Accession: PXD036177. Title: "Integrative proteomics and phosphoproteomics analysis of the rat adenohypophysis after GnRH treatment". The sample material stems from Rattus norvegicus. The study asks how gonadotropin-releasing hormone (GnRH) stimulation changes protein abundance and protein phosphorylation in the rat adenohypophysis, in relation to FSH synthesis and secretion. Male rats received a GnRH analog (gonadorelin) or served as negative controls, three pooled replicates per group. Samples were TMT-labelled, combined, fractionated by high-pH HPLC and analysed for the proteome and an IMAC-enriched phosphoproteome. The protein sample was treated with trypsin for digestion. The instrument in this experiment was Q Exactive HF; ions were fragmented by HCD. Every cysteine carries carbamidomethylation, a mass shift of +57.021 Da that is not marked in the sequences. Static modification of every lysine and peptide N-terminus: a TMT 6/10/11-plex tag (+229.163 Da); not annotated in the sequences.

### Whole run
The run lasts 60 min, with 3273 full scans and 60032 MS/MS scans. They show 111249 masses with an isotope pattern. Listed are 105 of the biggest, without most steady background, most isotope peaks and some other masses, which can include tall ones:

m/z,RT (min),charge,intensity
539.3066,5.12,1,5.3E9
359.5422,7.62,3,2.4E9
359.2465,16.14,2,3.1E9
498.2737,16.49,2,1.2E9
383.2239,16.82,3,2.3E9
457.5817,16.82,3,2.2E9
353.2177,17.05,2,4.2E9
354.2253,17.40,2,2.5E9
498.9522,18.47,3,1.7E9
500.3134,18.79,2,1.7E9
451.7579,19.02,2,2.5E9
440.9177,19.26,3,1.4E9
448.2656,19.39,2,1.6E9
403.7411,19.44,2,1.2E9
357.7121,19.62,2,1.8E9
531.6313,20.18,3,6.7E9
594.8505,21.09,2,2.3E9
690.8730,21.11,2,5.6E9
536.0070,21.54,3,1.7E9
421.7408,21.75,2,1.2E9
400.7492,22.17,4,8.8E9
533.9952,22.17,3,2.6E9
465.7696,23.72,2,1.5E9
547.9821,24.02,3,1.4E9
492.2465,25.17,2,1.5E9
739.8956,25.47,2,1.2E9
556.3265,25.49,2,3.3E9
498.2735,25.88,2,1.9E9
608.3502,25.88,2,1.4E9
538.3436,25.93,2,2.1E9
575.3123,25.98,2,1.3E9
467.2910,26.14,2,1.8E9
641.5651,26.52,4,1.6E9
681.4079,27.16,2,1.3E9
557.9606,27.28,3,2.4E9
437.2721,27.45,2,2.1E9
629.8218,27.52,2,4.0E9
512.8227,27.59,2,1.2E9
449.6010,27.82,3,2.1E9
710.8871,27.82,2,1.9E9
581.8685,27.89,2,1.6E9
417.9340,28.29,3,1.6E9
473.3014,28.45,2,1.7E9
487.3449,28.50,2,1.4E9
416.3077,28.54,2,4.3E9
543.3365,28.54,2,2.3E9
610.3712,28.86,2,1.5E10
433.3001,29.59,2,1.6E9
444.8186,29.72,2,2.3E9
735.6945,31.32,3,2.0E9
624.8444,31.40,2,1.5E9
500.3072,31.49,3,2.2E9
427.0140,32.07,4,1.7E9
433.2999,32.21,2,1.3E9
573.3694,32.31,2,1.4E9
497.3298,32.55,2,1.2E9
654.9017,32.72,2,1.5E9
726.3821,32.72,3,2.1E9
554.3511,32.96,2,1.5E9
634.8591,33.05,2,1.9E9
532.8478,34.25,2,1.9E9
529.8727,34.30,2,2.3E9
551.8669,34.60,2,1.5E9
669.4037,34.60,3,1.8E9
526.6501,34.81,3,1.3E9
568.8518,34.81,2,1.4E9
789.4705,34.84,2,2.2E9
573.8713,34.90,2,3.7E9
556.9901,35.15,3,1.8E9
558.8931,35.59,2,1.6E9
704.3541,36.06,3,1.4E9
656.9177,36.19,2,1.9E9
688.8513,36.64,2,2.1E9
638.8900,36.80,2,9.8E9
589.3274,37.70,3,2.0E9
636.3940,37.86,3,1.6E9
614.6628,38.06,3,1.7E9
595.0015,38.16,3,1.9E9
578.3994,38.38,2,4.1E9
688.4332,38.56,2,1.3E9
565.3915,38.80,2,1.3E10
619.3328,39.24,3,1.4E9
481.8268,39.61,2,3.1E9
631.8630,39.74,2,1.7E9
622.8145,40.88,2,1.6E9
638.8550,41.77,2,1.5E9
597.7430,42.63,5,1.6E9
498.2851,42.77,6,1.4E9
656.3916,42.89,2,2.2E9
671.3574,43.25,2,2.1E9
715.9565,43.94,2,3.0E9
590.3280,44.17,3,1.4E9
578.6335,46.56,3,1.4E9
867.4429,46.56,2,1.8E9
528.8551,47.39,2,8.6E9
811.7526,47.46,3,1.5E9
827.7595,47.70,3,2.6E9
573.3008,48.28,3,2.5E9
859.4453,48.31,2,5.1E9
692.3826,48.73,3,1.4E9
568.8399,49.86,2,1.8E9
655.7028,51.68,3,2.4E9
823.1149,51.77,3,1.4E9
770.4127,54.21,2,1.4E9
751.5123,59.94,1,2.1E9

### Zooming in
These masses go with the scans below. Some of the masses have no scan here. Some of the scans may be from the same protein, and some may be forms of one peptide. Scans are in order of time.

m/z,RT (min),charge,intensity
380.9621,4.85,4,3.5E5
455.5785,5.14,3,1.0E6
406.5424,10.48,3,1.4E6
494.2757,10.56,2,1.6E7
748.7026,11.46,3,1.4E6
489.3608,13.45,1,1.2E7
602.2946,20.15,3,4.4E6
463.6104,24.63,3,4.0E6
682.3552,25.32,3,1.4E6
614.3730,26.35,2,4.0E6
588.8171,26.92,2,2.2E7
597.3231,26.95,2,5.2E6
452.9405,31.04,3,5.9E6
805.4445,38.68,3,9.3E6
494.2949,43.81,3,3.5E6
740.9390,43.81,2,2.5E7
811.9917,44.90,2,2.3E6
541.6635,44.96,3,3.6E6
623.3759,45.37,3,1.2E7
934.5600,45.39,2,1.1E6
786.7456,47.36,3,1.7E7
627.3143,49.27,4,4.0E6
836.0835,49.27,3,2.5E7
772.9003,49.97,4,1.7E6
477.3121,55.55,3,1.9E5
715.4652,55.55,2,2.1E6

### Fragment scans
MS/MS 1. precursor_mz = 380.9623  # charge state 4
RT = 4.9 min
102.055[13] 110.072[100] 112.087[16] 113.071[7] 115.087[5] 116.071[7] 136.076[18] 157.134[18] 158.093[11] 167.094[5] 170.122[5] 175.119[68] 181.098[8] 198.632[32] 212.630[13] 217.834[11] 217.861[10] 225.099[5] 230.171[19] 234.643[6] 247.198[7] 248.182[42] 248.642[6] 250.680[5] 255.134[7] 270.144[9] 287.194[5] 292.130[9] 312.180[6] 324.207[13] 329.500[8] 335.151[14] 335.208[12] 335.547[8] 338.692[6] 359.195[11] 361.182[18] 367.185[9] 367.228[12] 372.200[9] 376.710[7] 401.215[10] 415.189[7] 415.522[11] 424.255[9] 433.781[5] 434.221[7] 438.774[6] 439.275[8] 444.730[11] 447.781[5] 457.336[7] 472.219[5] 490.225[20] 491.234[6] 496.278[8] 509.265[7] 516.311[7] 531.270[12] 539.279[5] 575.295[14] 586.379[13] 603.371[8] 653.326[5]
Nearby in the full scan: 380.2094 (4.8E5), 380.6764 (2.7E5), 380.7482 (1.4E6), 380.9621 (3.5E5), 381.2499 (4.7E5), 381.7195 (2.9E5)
First choice: RRPPASHEGER 90%
Identified fragments:
* 102.06 = imm(E)
* 110.07 = imm(H)
* 112.09 = imm(R-NH3)
* 158.09 = y1-NH3
* 175.12 = y1
* 181.10 = y3++
* 230.17 = tag ion
* 361.18 = y3
* 376.71 = p-NH3++++
* 438.77 = b6-H2O++
* 439.28 = b6-NH3++
* 447.78 = b6++
* 472.22 = y4-H2O
* 490.23 = y4
* 516.31 = b7++

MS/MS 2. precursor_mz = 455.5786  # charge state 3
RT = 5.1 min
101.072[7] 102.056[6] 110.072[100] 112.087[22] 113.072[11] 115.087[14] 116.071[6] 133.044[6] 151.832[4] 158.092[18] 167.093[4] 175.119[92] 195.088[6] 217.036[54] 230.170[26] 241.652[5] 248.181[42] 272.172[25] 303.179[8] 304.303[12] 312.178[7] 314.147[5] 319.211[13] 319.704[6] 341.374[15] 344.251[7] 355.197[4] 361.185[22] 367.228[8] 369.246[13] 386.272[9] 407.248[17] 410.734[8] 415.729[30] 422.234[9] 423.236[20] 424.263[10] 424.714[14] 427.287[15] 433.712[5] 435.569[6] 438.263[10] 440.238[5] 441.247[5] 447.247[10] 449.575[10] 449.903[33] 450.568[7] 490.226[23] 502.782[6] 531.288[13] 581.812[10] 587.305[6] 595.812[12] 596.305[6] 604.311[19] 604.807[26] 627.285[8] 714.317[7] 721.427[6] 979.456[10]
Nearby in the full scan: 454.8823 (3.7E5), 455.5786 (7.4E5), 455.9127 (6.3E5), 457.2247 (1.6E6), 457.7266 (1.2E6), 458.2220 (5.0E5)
Relative to scan 1, this peptide measures about 156.11 Da lighter. Shared peaks include that scan's y1, y3 and y4.
First choice: RPPASHEGER 99%
Identified fragments:
* 102.06 = imm(E)
* 110.07 = imm(H)
* 112.09 = imm(R-NH3)
* 158.09 = y1-NH3
* 175.12 = y1
* 230.17 = tag ion
* 314.15 = y5++
* 361.19 = y3
* 386.27 = b1
* 449.58 = p-H2O+++
* 449.90 = p-NH3+++
* 490.23 = y4
* 502.78 = b7++
* 531.29 = b8++
* 595.81 = b9++
* 627.29 = y5
* 714.32 = y6
* 721.43 = b5-NH3
* 979.46 = y9

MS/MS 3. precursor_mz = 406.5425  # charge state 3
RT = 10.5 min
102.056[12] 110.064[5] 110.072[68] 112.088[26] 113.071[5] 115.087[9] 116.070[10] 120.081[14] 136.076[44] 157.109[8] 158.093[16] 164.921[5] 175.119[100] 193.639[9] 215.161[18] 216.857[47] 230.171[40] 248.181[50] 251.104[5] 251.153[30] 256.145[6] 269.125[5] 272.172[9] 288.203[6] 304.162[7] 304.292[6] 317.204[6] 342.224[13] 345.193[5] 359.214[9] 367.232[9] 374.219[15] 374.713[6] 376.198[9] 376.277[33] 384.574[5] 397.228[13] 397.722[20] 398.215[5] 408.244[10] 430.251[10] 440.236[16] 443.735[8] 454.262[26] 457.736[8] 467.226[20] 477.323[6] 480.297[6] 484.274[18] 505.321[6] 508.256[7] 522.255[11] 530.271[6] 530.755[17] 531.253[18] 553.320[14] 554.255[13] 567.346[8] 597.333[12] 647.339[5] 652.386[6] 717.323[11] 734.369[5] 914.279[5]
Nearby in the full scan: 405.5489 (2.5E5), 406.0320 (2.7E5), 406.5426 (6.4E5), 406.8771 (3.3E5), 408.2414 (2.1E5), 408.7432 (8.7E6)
First choice: RDYSYER 99%
Identified fragments:
* 102.06 = imm(E)
* 112.09 = imm(R-NH3)
* 136.08 = imm(Y)
* 157.11 = y1-H2O
* 158.09 = y1-NH3
* 175.12 = y1
* 193.64 = b1++
* 230.17 = tag ion
* 251.15 = b2++
* 304.16 = y2
* 376.20 = b4++
* 457.74 = b5++
* 467.23 = y3
* 484.27 = b2-NH3
* 522.26 = b6++
* 554.26 = y4
* 647.34 = b3-NH3
* 717.32 = y5
* 734.37 = b4-NH3
Further peaks fit a co-eluting peptide: SHLVIHQR, 3+, precursor 406.91. Ions: y3 440.24, b2 454.26, y4 553.32, b3 567.35, y5 652.39

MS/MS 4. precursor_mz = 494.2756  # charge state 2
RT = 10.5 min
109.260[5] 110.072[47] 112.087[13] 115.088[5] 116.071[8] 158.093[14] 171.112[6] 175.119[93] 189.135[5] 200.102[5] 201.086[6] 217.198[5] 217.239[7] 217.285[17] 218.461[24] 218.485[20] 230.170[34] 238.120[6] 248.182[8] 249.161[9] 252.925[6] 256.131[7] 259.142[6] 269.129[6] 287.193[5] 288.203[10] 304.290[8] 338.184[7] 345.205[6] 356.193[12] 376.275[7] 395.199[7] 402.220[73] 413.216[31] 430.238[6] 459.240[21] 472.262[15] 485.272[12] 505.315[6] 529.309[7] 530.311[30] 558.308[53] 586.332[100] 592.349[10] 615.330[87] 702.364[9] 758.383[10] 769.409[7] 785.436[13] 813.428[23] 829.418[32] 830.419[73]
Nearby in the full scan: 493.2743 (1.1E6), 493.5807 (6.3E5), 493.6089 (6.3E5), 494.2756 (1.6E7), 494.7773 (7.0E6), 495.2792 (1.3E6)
First choice: GDGVGPTR 99%
Identified fragments:
* 112.09 = imm(R-NH3)
* 158.09 = y1-NH3
* 175.12 = y1
* 230.17 = tag ion
* 238.12 = internal GPT-H2O
* 256.13 = internal GPT
* 259.14 = y2-NH3
* 287.19 = b1
* 356.19 = y3-NH3
* 402.22 = b2
* 413.22 = y4-NH3
* 430.24 = y4
* 459.24 = b3
* 485.27 = p-H2O++
* 529.31 = y5
* 530.31 = a4
* 558.31 = b4
* 586.33 = y6
* 615.33 = b5
* 785.44 = a7
* 813.43 = b7

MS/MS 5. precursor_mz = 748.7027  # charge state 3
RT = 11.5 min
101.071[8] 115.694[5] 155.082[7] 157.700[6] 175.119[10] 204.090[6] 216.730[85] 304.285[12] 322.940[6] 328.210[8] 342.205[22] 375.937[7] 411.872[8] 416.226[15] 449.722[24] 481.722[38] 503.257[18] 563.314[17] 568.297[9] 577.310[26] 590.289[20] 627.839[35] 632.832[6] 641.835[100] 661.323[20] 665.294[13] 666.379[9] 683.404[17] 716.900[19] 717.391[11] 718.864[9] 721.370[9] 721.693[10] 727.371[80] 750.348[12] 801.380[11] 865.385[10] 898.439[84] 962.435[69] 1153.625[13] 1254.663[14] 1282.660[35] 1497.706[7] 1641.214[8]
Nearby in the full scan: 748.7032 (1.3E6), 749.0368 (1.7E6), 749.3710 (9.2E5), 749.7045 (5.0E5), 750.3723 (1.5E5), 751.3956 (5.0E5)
First choice: RPAEPGTSQEPGM(ox)ASSPSGR 90% / RPAEPGTSQEP(ox)GMASSPSGR 10%
Too few site-determining ions to place the modification firmly.
Identified fragments for the leading candidate:
* 101.07 = imm(Q)
* 155.08 = internal PG
* 175.12 = y1
* 342.21 = b4++
* 416.23 = y4
* 449.72 = y10-CH4SO++
* 481.72 = y10++
* 503.26 = y5
* 577.31 = b9++
* 590.29 = y6
* 632.83 = b10-H2O++
* 641.84 = b10++
* 661.32 = y7
* 666.38 = b4-NH3
* 683.40 = b4
* 718.86 = b12++
* 727.37 = p-CH4SO+++
* 801.38 = y9-CH4SO
* 865.39 = y9
* 898.44 = y10-CH4SO
* 962.44 = y10
* 1153.63 = b9
* 1254.66 = a10
* 1282.66 = b10

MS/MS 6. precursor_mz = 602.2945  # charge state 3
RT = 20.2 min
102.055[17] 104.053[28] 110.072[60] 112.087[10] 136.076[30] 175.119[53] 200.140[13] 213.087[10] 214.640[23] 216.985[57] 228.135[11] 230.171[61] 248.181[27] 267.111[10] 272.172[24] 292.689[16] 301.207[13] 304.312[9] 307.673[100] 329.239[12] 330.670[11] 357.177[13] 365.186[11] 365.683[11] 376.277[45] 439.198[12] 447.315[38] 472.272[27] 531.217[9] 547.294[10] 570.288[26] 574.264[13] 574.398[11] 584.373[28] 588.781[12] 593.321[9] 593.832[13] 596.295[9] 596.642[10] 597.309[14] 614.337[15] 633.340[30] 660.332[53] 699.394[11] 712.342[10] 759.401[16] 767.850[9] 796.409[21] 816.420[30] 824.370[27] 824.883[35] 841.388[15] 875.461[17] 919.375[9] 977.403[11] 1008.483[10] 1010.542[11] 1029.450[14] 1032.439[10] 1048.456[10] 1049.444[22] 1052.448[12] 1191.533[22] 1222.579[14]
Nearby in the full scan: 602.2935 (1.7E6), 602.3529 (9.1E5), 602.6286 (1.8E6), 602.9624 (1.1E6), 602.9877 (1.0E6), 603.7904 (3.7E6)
First choice: AGNMGVGMEDGERPR 99%
Identified fragments:
* 102.06 = imm(E)
* 104.05 = imm(M)
* 112.09 = imm(R-NH3)
* 175.12 = y1
* 214.64 = y3++
* 230.17 = tag ion
* 272.17 = y2
* 301.21 = b1
* 307.67 = y5++
* 365.19 = y6++
* 472.27 = b3
* 596.30 = p-H2O+++
* 597.31 = y5-NH3
* 614.34 = y5
* 660.33 = b5
* 712.34 = y6-NH3
* 759.40 = b6
* 816.42 = b7
* 841.39 = y7-NH3
* 1029.45 = y9-NH3
* 1191.53 = b10

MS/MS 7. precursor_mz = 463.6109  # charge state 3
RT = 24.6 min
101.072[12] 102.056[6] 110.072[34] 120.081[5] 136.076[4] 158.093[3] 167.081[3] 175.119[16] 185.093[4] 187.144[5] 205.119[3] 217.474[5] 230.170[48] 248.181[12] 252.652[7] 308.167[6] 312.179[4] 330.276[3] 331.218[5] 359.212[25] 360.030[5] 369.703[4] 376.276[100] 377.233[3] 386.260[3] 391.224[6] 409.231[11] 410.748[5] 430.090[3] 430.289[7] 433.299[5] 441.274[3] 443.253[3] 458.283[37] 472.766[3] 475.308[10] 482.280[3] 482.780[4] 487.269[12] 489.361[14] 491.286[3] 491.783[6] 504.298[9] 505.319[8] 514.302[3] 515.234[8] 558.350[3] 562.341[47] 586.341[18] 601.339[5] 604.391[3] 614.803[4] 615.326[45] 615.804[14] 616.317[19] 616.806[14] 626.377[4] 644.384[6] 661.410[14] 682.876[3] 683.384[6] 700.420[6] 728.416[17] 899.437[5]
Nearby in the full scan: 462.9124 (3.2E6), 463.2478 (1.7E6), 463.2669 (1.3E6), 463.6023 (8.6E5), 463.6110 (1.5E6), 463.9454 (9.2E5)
First choice: EQQLVGEK 99%
Identified fragments:
* 101.07 = imm(Q)
* 102.06 = imm(E)
* 230.17 = tag ion
* 331.22 = a1
* 359.21 = b1
* 376.28 = y1
* 487.27 = b2
* 505.32 = y2
* 562.34 = y3
* 615.33 = b3
* 644.38 = y4-NH3
* 661.41 = y4
* 700.42 = a4
* 728.42 = b4

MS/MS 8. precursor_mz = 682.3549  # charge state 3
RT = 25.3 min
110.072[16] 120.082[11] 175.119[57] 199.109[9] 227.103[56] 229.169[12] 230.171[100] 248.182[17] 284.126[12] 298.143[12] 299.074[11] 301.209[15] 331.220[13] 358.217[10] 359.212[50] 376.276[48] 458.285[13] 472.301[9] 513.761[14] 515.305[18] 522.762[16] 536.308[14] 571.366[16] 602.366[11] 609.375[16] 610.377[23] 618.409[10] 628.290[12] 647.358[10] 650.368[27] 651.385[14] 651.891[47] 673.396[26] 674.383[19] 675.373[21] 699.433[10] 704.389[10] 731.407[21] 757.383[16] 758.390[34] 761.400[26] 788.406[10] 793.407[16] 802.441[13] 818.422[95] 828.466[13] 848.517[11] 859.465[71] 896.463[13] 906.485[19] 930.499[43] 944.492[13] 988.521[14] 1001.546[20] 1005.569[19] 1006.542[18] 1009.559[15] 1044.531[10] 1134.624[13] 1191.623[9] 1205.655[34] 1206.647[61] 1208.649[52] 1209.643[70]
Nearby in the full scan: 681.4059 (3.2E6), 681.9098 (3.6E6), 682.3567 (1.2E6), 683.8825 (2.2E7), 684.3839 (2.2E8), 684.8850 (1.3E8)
First choice: ASTTGGGGPEAAGAEQSLVR 99%
Identified fragments:
* 175.12 = y1
* 230.17 = tag ion
* 284.13 = internal GPE
* 298.14 = internal PEA
* 301.21 = b1
* 602.37 = y5
* 647.36 = b5
* 704.39 = b6
* 731.41 = y6
* 761.40 = b7
* 802.44 = y7
* 818.42 = b8
* 859.47 = y8
* 930.50 = y9
* 1001.55 = y10
* 1044.53 = b10

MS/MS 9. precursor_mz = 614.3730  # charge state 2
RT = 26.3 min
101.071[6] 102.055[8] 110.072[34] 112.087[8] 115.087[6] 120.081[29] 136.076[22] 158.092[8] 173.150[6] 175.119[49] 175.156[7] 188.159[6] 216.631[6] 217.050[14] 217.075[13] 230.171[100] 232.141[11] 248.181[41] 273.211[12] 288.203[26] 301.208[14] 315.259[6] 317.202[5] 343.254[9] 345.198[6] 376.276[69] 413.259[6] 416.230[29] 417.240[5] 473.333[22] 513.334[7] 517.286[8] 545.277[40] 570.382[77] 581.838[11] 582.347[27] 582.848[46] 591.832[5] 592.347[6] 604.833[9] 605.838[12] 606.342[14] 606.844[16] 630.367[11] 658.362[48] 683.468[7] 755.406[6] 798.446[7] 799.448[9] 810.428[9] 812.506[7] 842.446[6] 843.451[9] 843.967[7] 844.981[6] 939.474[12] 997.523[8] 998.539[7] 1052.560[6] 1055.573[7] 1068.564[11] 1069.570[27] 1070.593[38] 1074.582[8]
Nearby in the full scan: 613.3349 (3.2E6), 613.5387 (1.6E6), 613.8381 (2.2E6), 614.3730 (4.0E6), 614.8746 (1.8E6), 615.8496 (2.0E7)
First choice: ADELPPK 99%
Identified fragments:
* 102.06 = imm(E)
* 230.17 = tag ion
* 273.21 = a1
* 301.21 = b1
* 376.28 = y1
* 416.23 = b2
* 473.33 = y2
* 517.29 = a3
* 545.28 = b3
* 570.38 = y3
* 630.37 = a4
* 658.36 = b4
* 683.47 = y4
* 755.41 = b5
* 812.51 = y5

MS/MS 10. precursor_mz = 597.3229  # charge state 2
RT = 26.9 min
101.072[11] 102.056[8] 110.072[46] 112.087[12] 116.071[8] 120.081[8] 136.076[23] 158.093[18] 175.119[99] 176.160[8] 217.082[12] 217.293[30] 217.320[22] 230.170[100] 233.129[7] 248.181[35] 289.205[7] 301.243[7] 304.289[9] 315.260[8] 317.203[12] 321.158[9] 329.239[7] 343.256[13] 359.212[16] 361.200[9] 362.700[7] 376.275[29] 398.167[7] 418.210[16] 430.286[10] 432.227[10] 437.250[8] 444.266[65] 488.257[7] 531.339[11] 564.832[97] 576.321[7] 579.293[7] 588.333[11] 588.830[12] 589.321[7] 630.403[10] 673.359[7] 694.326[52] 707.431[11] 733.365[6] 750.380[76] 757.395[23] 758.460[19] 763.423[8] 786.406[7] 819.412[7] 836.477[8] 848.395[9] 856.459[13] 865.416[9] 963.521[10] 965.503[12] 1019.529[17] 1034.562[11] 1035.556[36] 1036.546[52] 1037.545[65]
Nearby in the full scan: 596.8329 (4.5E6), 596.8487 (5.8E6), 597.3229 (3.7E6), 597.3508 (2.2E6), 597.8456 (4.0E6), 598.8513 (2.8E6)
First choice: VDPSEVYR 95%
Identified fragments:
* 102.06 = imm(E)
* 112.09 = imm(R-NH3)
* 136.08 = imm(Y)
* 158.09 = y1-NH3
* 175.12 = y1
* 230.17 = tag ion
* 301.24 = a1
* 321.16 = y2-NH3
* 329.24 = b1
* 437.25 = y3
* 444.27 = b2
* 750.38 = y6
* 757.40 = b5
* 856.46 = b6
* 865.42 = y7
* 1019.53 = b7

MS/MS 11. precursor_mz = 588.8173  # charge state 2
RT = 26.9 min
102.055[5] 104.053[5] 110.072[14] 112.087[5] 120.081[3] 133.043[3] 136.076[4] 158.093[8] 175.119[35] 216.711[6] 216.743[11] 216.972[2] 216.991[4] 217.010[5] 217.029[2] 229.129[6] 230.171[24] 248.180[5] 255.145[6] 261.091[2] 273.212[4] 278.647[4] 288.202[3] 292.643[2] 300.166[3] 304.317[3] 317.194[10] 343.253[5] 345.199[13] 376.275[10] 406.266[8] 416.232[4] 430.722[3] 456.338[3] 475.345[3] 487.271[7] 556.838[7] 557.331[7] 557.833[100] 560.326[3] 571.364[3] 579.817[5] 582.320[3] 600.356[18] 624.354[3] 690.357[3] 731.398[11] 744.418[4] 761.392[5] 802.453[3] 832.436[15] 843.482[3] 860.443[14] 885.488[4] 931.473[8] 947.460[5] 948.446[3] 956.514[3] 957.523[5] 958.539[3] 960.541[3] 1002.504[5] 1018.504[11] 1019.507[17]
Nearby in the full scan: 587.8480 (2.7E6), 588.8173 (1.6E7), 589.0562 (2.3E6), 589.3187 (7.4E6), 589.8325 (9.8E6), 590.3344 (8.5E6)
First choice: DAALMEAAR 99%
Identified fragments:
* 102.06 = imm(E)
* 104.05 = imm(M)
* 112.09 = imm(R-NH3)
* 158.09 = y1-NH3
* 175.12 = y1
* 229.13 = y2-NH3
* 230.17 = tag ion
* 300.17 = y3-NH3
* 317.19 = y3
* 345.20 = b1
* 416.23 = b2
* 487.27 = b3
* 579.82 = p-H2O++
* 600.36 = b4
* 690.36 = y6
* 731.40 = b5
* 761.39 = y7
* 832.44 = y8
* 860.44 = b6
* 931.47 = b7
* 1002.50 = b8

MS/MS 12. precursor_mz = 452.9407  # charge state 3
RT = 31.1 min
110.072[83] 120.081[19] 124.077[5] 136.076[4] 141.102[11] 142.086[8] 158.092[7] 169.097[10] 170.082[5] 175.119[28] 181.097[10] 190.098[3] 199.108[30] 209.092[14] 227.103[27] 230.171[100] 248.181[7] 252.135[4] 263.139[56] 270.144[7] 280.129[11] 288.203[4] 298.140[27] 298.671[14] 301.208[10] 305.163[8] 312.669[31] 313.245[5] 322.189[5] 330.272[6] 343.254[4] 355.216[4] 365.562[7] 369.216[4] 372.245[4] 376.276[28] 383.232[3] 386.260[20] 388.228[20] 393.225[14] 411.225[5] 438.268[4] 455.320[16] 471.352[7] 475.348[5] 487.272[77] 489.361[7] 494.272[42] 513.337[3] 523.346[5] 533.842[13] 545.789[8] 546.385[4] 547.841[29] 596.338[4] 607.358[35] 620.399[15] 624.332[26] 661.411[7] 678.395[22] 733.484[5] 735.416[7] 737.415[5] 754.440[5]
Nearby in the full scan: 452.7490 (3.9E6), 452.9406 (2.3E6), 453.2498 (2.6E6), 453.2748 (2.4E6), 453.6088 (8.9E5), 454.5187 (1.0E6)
First choice: AADHLKPF 99%
Identified fragments:
* 110.07 = imm(H)
* 120.08 = imm(F)
* 230.17 = tag ion
* 263.14 = y2
* 301.21 = b1
* 312.67 = b4++
* 369.22 = b5++
* 372.25 = b2
* 487.27 = b3
* 547.84 = b6++
* 596.34 = a4
* 620.40 = y3
* 624.33 = b4
* 733.48 = y4
* 737.42 = b5

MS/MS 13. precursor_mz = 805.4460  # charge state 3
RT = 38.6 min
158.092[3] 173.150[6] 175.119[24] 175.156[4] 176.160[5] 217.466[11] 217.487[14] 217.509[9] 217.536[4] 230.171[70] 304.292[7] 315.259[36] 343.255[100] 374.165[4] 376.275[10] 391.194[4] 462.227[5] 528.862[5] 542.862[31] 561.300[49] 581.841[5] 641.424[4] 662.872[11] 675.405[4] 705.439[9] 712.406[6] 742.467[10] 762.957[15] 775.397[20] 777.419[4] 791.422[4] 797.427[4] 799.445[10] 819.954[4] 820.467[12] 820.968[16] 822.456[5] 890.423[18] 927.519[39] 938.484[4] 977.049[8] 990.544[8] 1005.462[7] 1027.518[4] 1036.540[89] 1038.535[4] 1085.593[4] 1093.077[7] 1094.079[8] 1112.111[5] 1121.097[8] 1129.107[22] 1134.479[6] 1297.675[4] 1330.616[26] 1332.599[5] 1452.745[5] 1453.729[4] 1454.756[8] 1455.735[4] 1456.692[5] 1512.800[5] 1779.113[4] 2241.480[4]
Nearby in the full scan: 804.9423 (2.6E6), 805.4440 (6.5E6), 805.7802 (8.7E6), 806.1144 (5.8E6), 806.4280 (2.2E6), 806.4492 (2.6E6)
First choice: LPVSTKPVEDDVDVASER 99%
Identified fragments:
* 158.09 = y1-NH3
* 175.12 = y1
* 230.17 = tag ion
* 315.26 = a1
* 343.26 = b1
* 374.17 = y3-NH3
* 391.19 = y3
* 462.23 = y4
* 542.86 = b6++
* 561.30 = y5
* 705.44 = b9++
* 742.47 = internal PVSTK
* 762.96 = b10++
* 775.40 = y7
* 799.45 = p-H2O+++
* 820.47 = b11++
* 820.97 = b11++ iso1
* 890.42 = y8
* 927.52 = b13++
* 938.48 = y15++
* 977.05 = b14++
* 1036.54 = y17++
* 1330.62 = y12

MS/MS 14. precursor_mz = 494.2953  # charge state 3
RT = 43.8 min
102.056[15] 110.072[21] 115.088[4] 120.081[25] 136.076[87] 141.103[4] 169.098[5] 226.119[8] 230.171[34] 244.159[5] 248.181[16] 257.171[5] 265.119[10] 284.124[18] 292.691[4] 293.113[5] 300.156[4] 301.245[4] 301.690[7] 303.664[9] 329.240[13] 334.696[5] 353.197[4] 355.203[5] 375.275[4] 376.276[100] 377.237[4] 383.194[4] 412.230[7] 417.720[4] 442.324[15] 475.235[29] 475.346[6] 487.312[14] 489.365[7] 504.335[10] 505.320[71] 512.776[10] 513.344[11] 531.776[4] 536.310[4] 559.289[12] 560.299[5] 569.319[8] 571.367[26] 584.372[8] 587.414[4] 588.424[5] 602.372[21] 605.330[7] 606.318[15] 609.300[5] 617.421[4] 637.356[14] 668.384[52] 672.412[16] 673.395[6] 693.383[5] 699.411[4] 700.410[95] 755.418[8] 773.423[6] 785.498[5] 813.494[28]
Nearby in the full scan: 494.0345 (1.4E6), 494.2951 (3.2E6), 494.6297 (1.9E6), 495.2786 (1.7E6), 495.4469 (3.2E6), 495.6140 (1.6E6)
First choice: VIEEIYEK 99%
Identified fragments:
* 102.06 = imm(E)
* 136.08 = imm(Y)
* 230.17 = tag ion
* 244.16 = y2-H2O++
* 265.12 = internal YE-CO
* 293.11 = internal YE
* 301.25 = a1
* 329.24 = b1
* 334.70 = y3++
* 376.28 = y1
* 442.32 = b2
* 487.31 = y2-H2O
* 505.32 = y2
* 571.37 = b3
* 668.38 = y3
* 672.41 = a4
* 700.41 = b4
* 785.50 = a5
* 813.49 = b5

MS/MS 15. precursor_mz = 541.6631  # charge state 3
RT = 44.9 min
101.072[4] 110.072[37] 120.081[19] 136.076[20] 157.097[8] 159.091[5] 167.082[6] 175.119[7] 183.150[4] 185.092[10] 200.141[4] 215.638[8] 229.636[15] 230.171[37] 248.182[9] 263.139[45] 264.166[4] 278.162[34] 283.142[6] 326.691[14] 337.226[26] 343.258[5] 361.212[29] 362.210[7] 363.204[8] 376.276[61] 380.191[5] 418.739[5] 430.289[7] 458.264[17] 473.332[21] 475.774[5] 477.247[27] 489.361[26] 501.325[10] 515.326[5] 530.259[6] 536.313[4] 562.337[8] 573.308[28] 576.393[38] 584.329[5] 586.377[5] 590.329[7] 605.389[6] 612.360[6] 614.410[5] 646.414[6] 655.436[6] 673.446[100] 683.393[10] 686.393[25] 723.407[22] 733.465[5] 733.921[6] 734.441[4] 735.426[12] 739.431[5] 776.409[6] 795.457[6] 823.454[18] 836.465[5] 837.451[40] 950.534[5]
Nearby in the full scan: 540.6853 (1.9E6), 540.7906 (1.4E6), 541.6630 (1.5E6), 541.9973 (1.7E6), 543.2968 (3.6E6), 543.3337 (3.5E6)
First choice: MPPPANLPSLK 99%
Identified fragments:
* 230.17 = tag ion
* 283.14 = internal PAN
* 337.23 = y4++
* 361.21 = b1
* 363.20 = internal PPPA
* 376.28 = y1
* 380.19 = internal PPAN
* 458.26 = b2
* 477.25 = internal PPPAN
* 489.36 = y2
* 576.39 = y3
* 590.33 = internal PPPANL
* 655.44 = y4-H2O
* 673.45 = y4
* 723.41 = b5
* 837.45 = b6
* 950.53 = b7

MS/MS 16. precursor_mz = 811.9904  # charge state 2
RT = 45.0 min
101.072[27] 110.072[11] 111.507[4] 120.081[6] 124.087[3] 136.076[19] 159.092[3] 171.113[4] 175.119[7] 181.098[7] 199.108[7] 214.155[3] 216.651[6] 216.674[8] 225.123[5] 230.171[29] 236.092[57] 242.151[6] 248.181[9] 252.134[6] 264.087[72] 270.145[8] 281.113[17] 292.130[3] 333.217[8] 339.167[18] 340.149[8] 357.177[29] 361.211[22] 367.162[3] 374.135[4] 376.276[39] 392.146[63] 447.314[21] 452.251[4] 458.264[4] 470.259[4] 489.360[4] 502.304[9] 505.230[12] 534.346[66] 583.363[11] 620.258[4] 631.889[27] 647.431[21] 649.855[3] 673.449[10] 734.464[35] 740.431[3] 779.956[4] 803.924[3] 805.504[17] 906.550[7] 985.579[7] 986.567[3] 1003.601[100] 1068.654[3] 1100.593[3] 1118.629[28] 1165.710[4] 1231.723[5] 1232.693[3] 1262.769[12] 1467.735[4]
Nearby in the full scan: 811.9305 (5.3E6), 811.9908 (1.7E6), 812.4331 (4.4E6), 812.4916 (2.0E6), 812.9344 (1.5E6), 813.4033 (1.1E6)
Same neutral mass as scan 15, at another charge and at about the same time. Recurring here: scan 15's b1, b2, y1, y2 and y4.
First choice: MPPPANLPSLK 99%
Identified fragments:
* 230.17 = tag ion
* 333.22 = a1
* 361.21 = b1
* 376.28 = y1
* 458.26 = b2
* 489.36 = y2
* 583.36 = y9++
* 631.89 = y10++
* 673.45 = y4
* 1068.65 = y8
* 1165.71 = y9
* 1262.77 = y10

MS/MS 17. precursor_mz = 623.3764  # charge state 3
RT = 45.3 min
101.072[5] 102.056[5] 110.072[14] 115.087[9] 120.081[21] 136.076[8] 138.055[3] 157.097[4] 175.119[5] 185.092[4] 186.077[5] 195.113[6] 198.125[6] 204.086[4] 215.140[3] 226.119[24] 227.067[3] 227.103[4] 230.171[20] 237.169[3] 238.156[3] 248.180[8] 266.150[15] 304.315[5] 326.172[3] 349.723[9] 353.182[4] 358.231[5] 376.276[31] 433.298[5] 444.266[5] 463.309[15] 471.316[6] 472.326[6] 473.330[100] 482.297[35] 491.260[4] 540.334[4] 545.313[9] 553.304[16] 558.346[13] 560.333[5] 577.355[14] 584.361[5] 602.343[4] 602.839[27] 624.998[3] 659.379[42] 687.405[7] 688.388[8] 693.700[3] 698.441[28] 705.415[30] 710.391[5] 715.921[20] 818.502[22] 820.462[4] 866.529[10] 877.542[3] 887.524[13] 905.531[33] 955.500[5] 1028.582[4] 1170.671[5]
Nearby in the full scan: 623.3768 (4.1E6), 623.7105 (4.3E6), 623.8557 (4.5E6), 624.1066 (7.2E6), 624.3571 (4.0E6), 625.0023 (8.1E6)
First choice: QLSFISPPAPQPK 99%
Identified fragments:
* 101.07 = imm(Q)
* 120.08 = imm(F)
* 157.10 = internal SP-CO
* 185.09 = internal SP
* 195.11 = internal PP
* 198.13 = internal PQ-CO
* 226.12 = internal PQ
* 230.17 = tag ion
* 237.17 = y2++
* 266.15 = internal PPA
* 349.72 = y4++
* 353.18 = internal SPPA
* 358.23 = b1
* 376.28 = y1
* 471.32 = b2
* 473.33 = y2
* 482.30 = y7++
* 491.26 = internal PPAPQ
* 540.33 = b3-H2O
* 558.35 = b3
* 584.36 = y3-NH3
* 687.41 = b4-H2O
* 688.39 = b4-NH3
* 698.44 = y4
* 705.42 = b4
* 818.50 = b5
* 866.53 = y6
* 877.54 = a6
* 887.52 = b6-H2O
* 905.53 = b6
* 1170.67 = b9

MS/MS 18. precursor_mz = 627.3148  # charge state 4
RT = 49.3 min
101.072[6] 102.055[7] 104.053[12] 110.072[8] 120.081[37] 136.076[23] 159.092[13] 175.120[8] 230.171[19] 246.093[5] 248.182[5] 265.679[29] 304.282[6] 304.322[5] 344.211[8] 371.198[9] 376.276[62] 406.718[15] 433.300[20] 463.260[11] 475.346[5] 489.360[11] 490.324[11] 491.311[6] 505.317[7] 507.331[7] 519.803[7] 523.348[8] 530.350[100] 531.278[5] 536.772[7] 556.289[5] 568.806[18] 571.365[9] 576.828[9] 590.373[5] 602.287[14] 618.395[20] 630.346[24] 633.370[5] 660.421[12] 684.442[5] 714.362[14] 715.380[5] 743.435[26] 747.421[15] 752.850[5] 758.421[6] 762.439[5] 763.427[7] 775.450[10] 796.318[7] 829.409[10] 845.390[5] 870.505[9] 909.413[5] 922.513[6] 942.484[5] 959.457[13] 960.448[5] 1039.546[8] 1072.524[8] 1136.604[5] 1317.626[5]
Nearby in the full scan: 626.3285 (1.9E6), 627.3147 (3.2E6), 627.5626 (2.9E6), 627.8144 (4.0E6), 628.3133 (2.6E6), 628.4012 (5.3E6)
First choice: NPDGTMNLMNWECAIPGK 99%
Identified fragments:
* 102.06 = imm(E)
* 104.05 = imm(M)
* 159.09 = imm(W)
* 230.17 = tag ion
* 265.68 = y3++
* 344.21 = b1
* 376.28 = y1
* 433.30 = y2
* 530.35 = y3
* 556.29 = b3
* 714.36 = b5
* 845.39 = b6
* 959.46 = b7
* 1072.52 = b8
* 1317.63 = b10

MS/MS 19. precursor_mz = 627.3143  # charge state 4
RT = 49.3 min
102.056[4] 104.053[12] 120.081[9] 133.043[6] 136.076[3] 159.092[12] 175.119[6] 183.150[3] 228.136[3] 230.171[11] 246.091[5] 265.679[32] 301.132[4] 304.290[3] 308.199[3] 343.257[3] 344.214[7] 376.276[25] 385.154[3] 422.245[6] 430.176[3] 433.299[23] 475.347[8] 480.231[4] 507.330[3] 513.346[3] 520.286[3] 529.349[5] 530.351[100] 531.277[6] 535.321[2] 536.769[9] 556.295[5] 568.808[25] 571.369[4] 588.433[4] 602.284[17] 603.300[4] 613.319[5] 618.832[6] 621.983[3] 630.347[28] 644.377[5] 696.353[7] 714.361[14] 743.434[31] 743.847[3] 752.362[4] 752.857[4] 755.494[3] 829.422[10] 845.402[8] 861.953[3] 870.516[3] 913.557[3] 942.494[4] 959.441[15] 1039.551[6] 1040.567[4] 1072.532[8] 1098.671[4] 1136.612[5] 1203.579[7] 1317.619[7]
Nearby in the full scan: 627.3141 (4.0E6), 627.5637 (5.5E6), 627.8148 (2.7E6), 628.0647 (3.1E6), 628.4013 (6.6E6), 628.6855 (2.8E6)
The same precursor as scan 18 and at about the same time. The peaks in common include scan 18's b6, b7, b8, b10, y1, y2, y3 and y3++.
First choice: NPDGTMNLMNWECAIPGK 99%
Identified fragments:
* 102.06 = imm(E)
* 104.05 = imm(M)
* 133.04 = imm(C(cam))
* 159.09 = imm(W)
* 228.14 = internal NL
* 230.17 = tag ion
* 246.09 = internal MN
* 265.68 = y3++
* 301.13 = internal NW
* 344.21 = b1
* 376.28 = y1
* 430.18 = internal NWE
* 433.30 = y2
* 530.35 = y3
* 556.30 = b3
* 613.32 = b4
* 696.35 = b5-H2O
* 714.36 = b5
* 845.40 = b6
* 959.44 = b7
* 1072.53 = b8
* 1203.58 = b9
* 1317.62 = b10

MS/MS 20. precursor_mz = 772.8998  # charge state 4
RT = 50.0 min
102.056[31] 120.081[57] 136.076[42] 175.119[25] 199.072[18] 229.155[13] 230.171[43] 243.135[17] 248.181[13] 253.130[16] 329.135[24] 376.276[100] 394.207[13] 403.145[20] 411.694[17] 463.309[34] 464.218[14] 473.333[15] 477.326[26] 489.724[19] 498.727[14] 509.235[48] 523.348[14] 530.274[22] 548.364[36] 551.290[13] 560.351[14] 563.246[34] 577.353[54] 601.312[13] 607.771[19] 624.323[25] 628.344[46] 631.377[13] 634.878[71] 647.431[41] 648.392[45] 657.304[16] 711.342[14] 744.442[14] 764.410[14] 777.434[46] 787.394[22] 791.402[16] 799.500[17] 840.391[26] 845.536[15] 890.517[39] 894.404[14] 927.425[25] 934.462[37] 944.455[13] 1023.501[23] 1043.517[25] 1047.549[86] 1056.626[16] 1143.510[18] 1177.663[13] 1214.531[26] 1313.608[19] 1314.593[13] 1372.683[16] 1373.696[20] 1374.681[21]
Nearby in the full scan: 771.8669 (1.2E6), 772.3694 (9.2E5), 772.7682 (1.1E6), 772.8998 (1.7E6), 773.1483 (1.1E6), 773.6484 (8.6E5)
First choice: GSSYSESSEAVQLEEVTSVLEANSK 99%
Identified fragments:
* 102.06 = imm(E)
* 136.08 = imm(Y)
* 230.17 = tag ion
* 376.28 = y1
* 463.31 = y2
* 577.35 = y3
* 624.32 = b4
* 648.39 = y4
* 711.34 = b5
* 777.43 = y5
* 840.39 = b6
* 890.52 = y6
* 927.43 = b7
* 1143.51 = b9
* 1177.66 = y9
* 1214.53 = b10
* 1313.61 = b11

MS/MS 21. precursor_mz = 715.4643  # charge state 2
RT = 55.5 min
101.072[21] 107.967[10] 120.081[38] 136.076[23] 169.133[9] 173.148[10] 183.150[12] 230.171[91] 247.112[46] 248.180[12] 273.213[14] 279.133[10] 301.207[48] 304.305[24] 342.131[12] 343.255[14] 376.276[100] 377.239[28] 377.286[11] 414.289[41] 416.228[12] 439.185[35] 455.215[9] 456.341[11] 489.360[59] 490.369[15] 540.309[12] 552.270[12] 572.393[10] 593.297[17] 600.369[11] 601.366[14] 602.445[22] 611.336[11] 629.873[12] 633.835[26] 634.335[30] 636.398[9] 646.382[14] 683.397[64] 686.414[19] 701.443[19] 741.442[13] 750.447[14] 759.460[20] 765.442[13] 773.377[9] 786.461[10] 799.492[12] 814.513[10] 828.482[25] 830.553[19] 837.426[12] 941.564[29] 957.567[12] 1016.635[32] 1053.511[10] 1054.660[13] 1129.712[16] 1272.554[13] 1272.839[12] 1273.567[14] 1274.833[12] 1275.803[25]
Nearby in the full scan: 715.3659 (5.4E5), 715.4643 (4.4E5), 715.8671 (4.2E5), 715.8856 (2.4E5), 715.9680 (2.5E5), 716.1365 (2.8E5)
First choice: AIWDLILK 99%
Identified fragments:
* 230.17 = tag ion
* 273.21 = a1
* 301.21 = b1
* 376.28 = y1
* 414.29 = b2
* 489.36 = y2
* 600.37 = b3
* 602.45 = y3
* 828.48 = b5
* 830.55 = y5
* 941.56 = b6
* 1016.64 = y6
* 1054.66 = b7
* 1129.71 = y7

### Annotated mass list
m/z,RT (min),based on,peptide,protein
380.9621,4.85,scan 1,RRPPASHEGER,Prrc2a
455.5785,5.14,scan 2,RPPASHEGER,Prrc2a
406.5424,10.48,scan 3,RDYSYER,Prrc2a
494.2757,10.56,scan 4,GDGVGPTR,Prrc2a
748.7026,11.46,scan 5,RPAEPGTSQEPGM(ox)ASSPSGR (site uncertain),Abca2
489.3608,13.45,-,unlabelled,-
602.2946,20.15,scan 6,AGNMGVGMEDGERPR,Prrc2a
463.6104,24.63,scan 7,EQQLVGEK,Dag1
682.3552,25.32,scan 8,ASTTGGGGPEAAGAEQSLVR,Tusc2
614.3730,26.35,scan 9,ADELPPK,Prrc2a
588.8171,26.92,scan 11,DAALMEAAR,Clpb
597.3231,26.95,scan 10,VDPSEVYR,Abca2
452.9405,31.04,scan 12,AADHLKPF,Prpf3
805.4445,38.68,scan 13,LPVSTKPVEDDVDVASER,Abca2
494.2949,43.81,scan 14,VIEEIYEK,Aqr
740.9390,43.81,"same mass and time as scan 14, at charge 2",VIEEIYEK,Aqr
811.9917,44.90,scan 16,MPPPANLPSLK,Prrc2a
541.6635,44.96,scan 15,MPPPANLPSLK,Prrc2a
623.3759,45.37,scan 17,QLSFISPPAPQPK,Prpf3
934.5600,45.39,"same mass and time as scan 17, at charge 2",QLSFISPPAPQPK,Prpf3
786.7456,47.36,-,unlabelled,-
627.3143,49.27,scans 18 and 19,NPDGTMNLMNWECAIPGK,Ube2i
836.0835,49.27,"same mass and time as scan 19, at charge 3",NPDGTMNLMNWECAIPGK,Ube2i
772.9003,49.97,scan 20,GSSYSESSEAVQLEEVTSVLEANSK,Wapl
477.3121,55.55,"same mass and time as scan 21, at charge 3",AIWDLILK,Abca2
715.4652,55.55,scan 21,AIWDLILK,Abca2

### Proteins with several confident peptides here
- Scans 1, 2, 3, 4, 6, 9, 15 and 16: 7 peptides of Protein PRRC2A (Prrc2a, Q6MG48). These scans cover residues 56-66, 619-626, 965-971, 1014-1020, 1227-1241 and 1712-1722 of its 2161 residues.
- Scans 5, 10, 13 and 21: 4 peptides of ATP-binding cassette sub-family A member 2 (Abca2, Q9ESR9). These scans cover residues 184-191, 1160-1167, 1223-1242 and 2021-2038 of its 2434 residues.
- Scans 12 and 17: 2 peptides of U4/U6 small nuclear ribonucleoprotein Prp3 (Prpf3, A0A8I6GK69). These scans cover residues 47-54 and 159-171 of its 683 residues.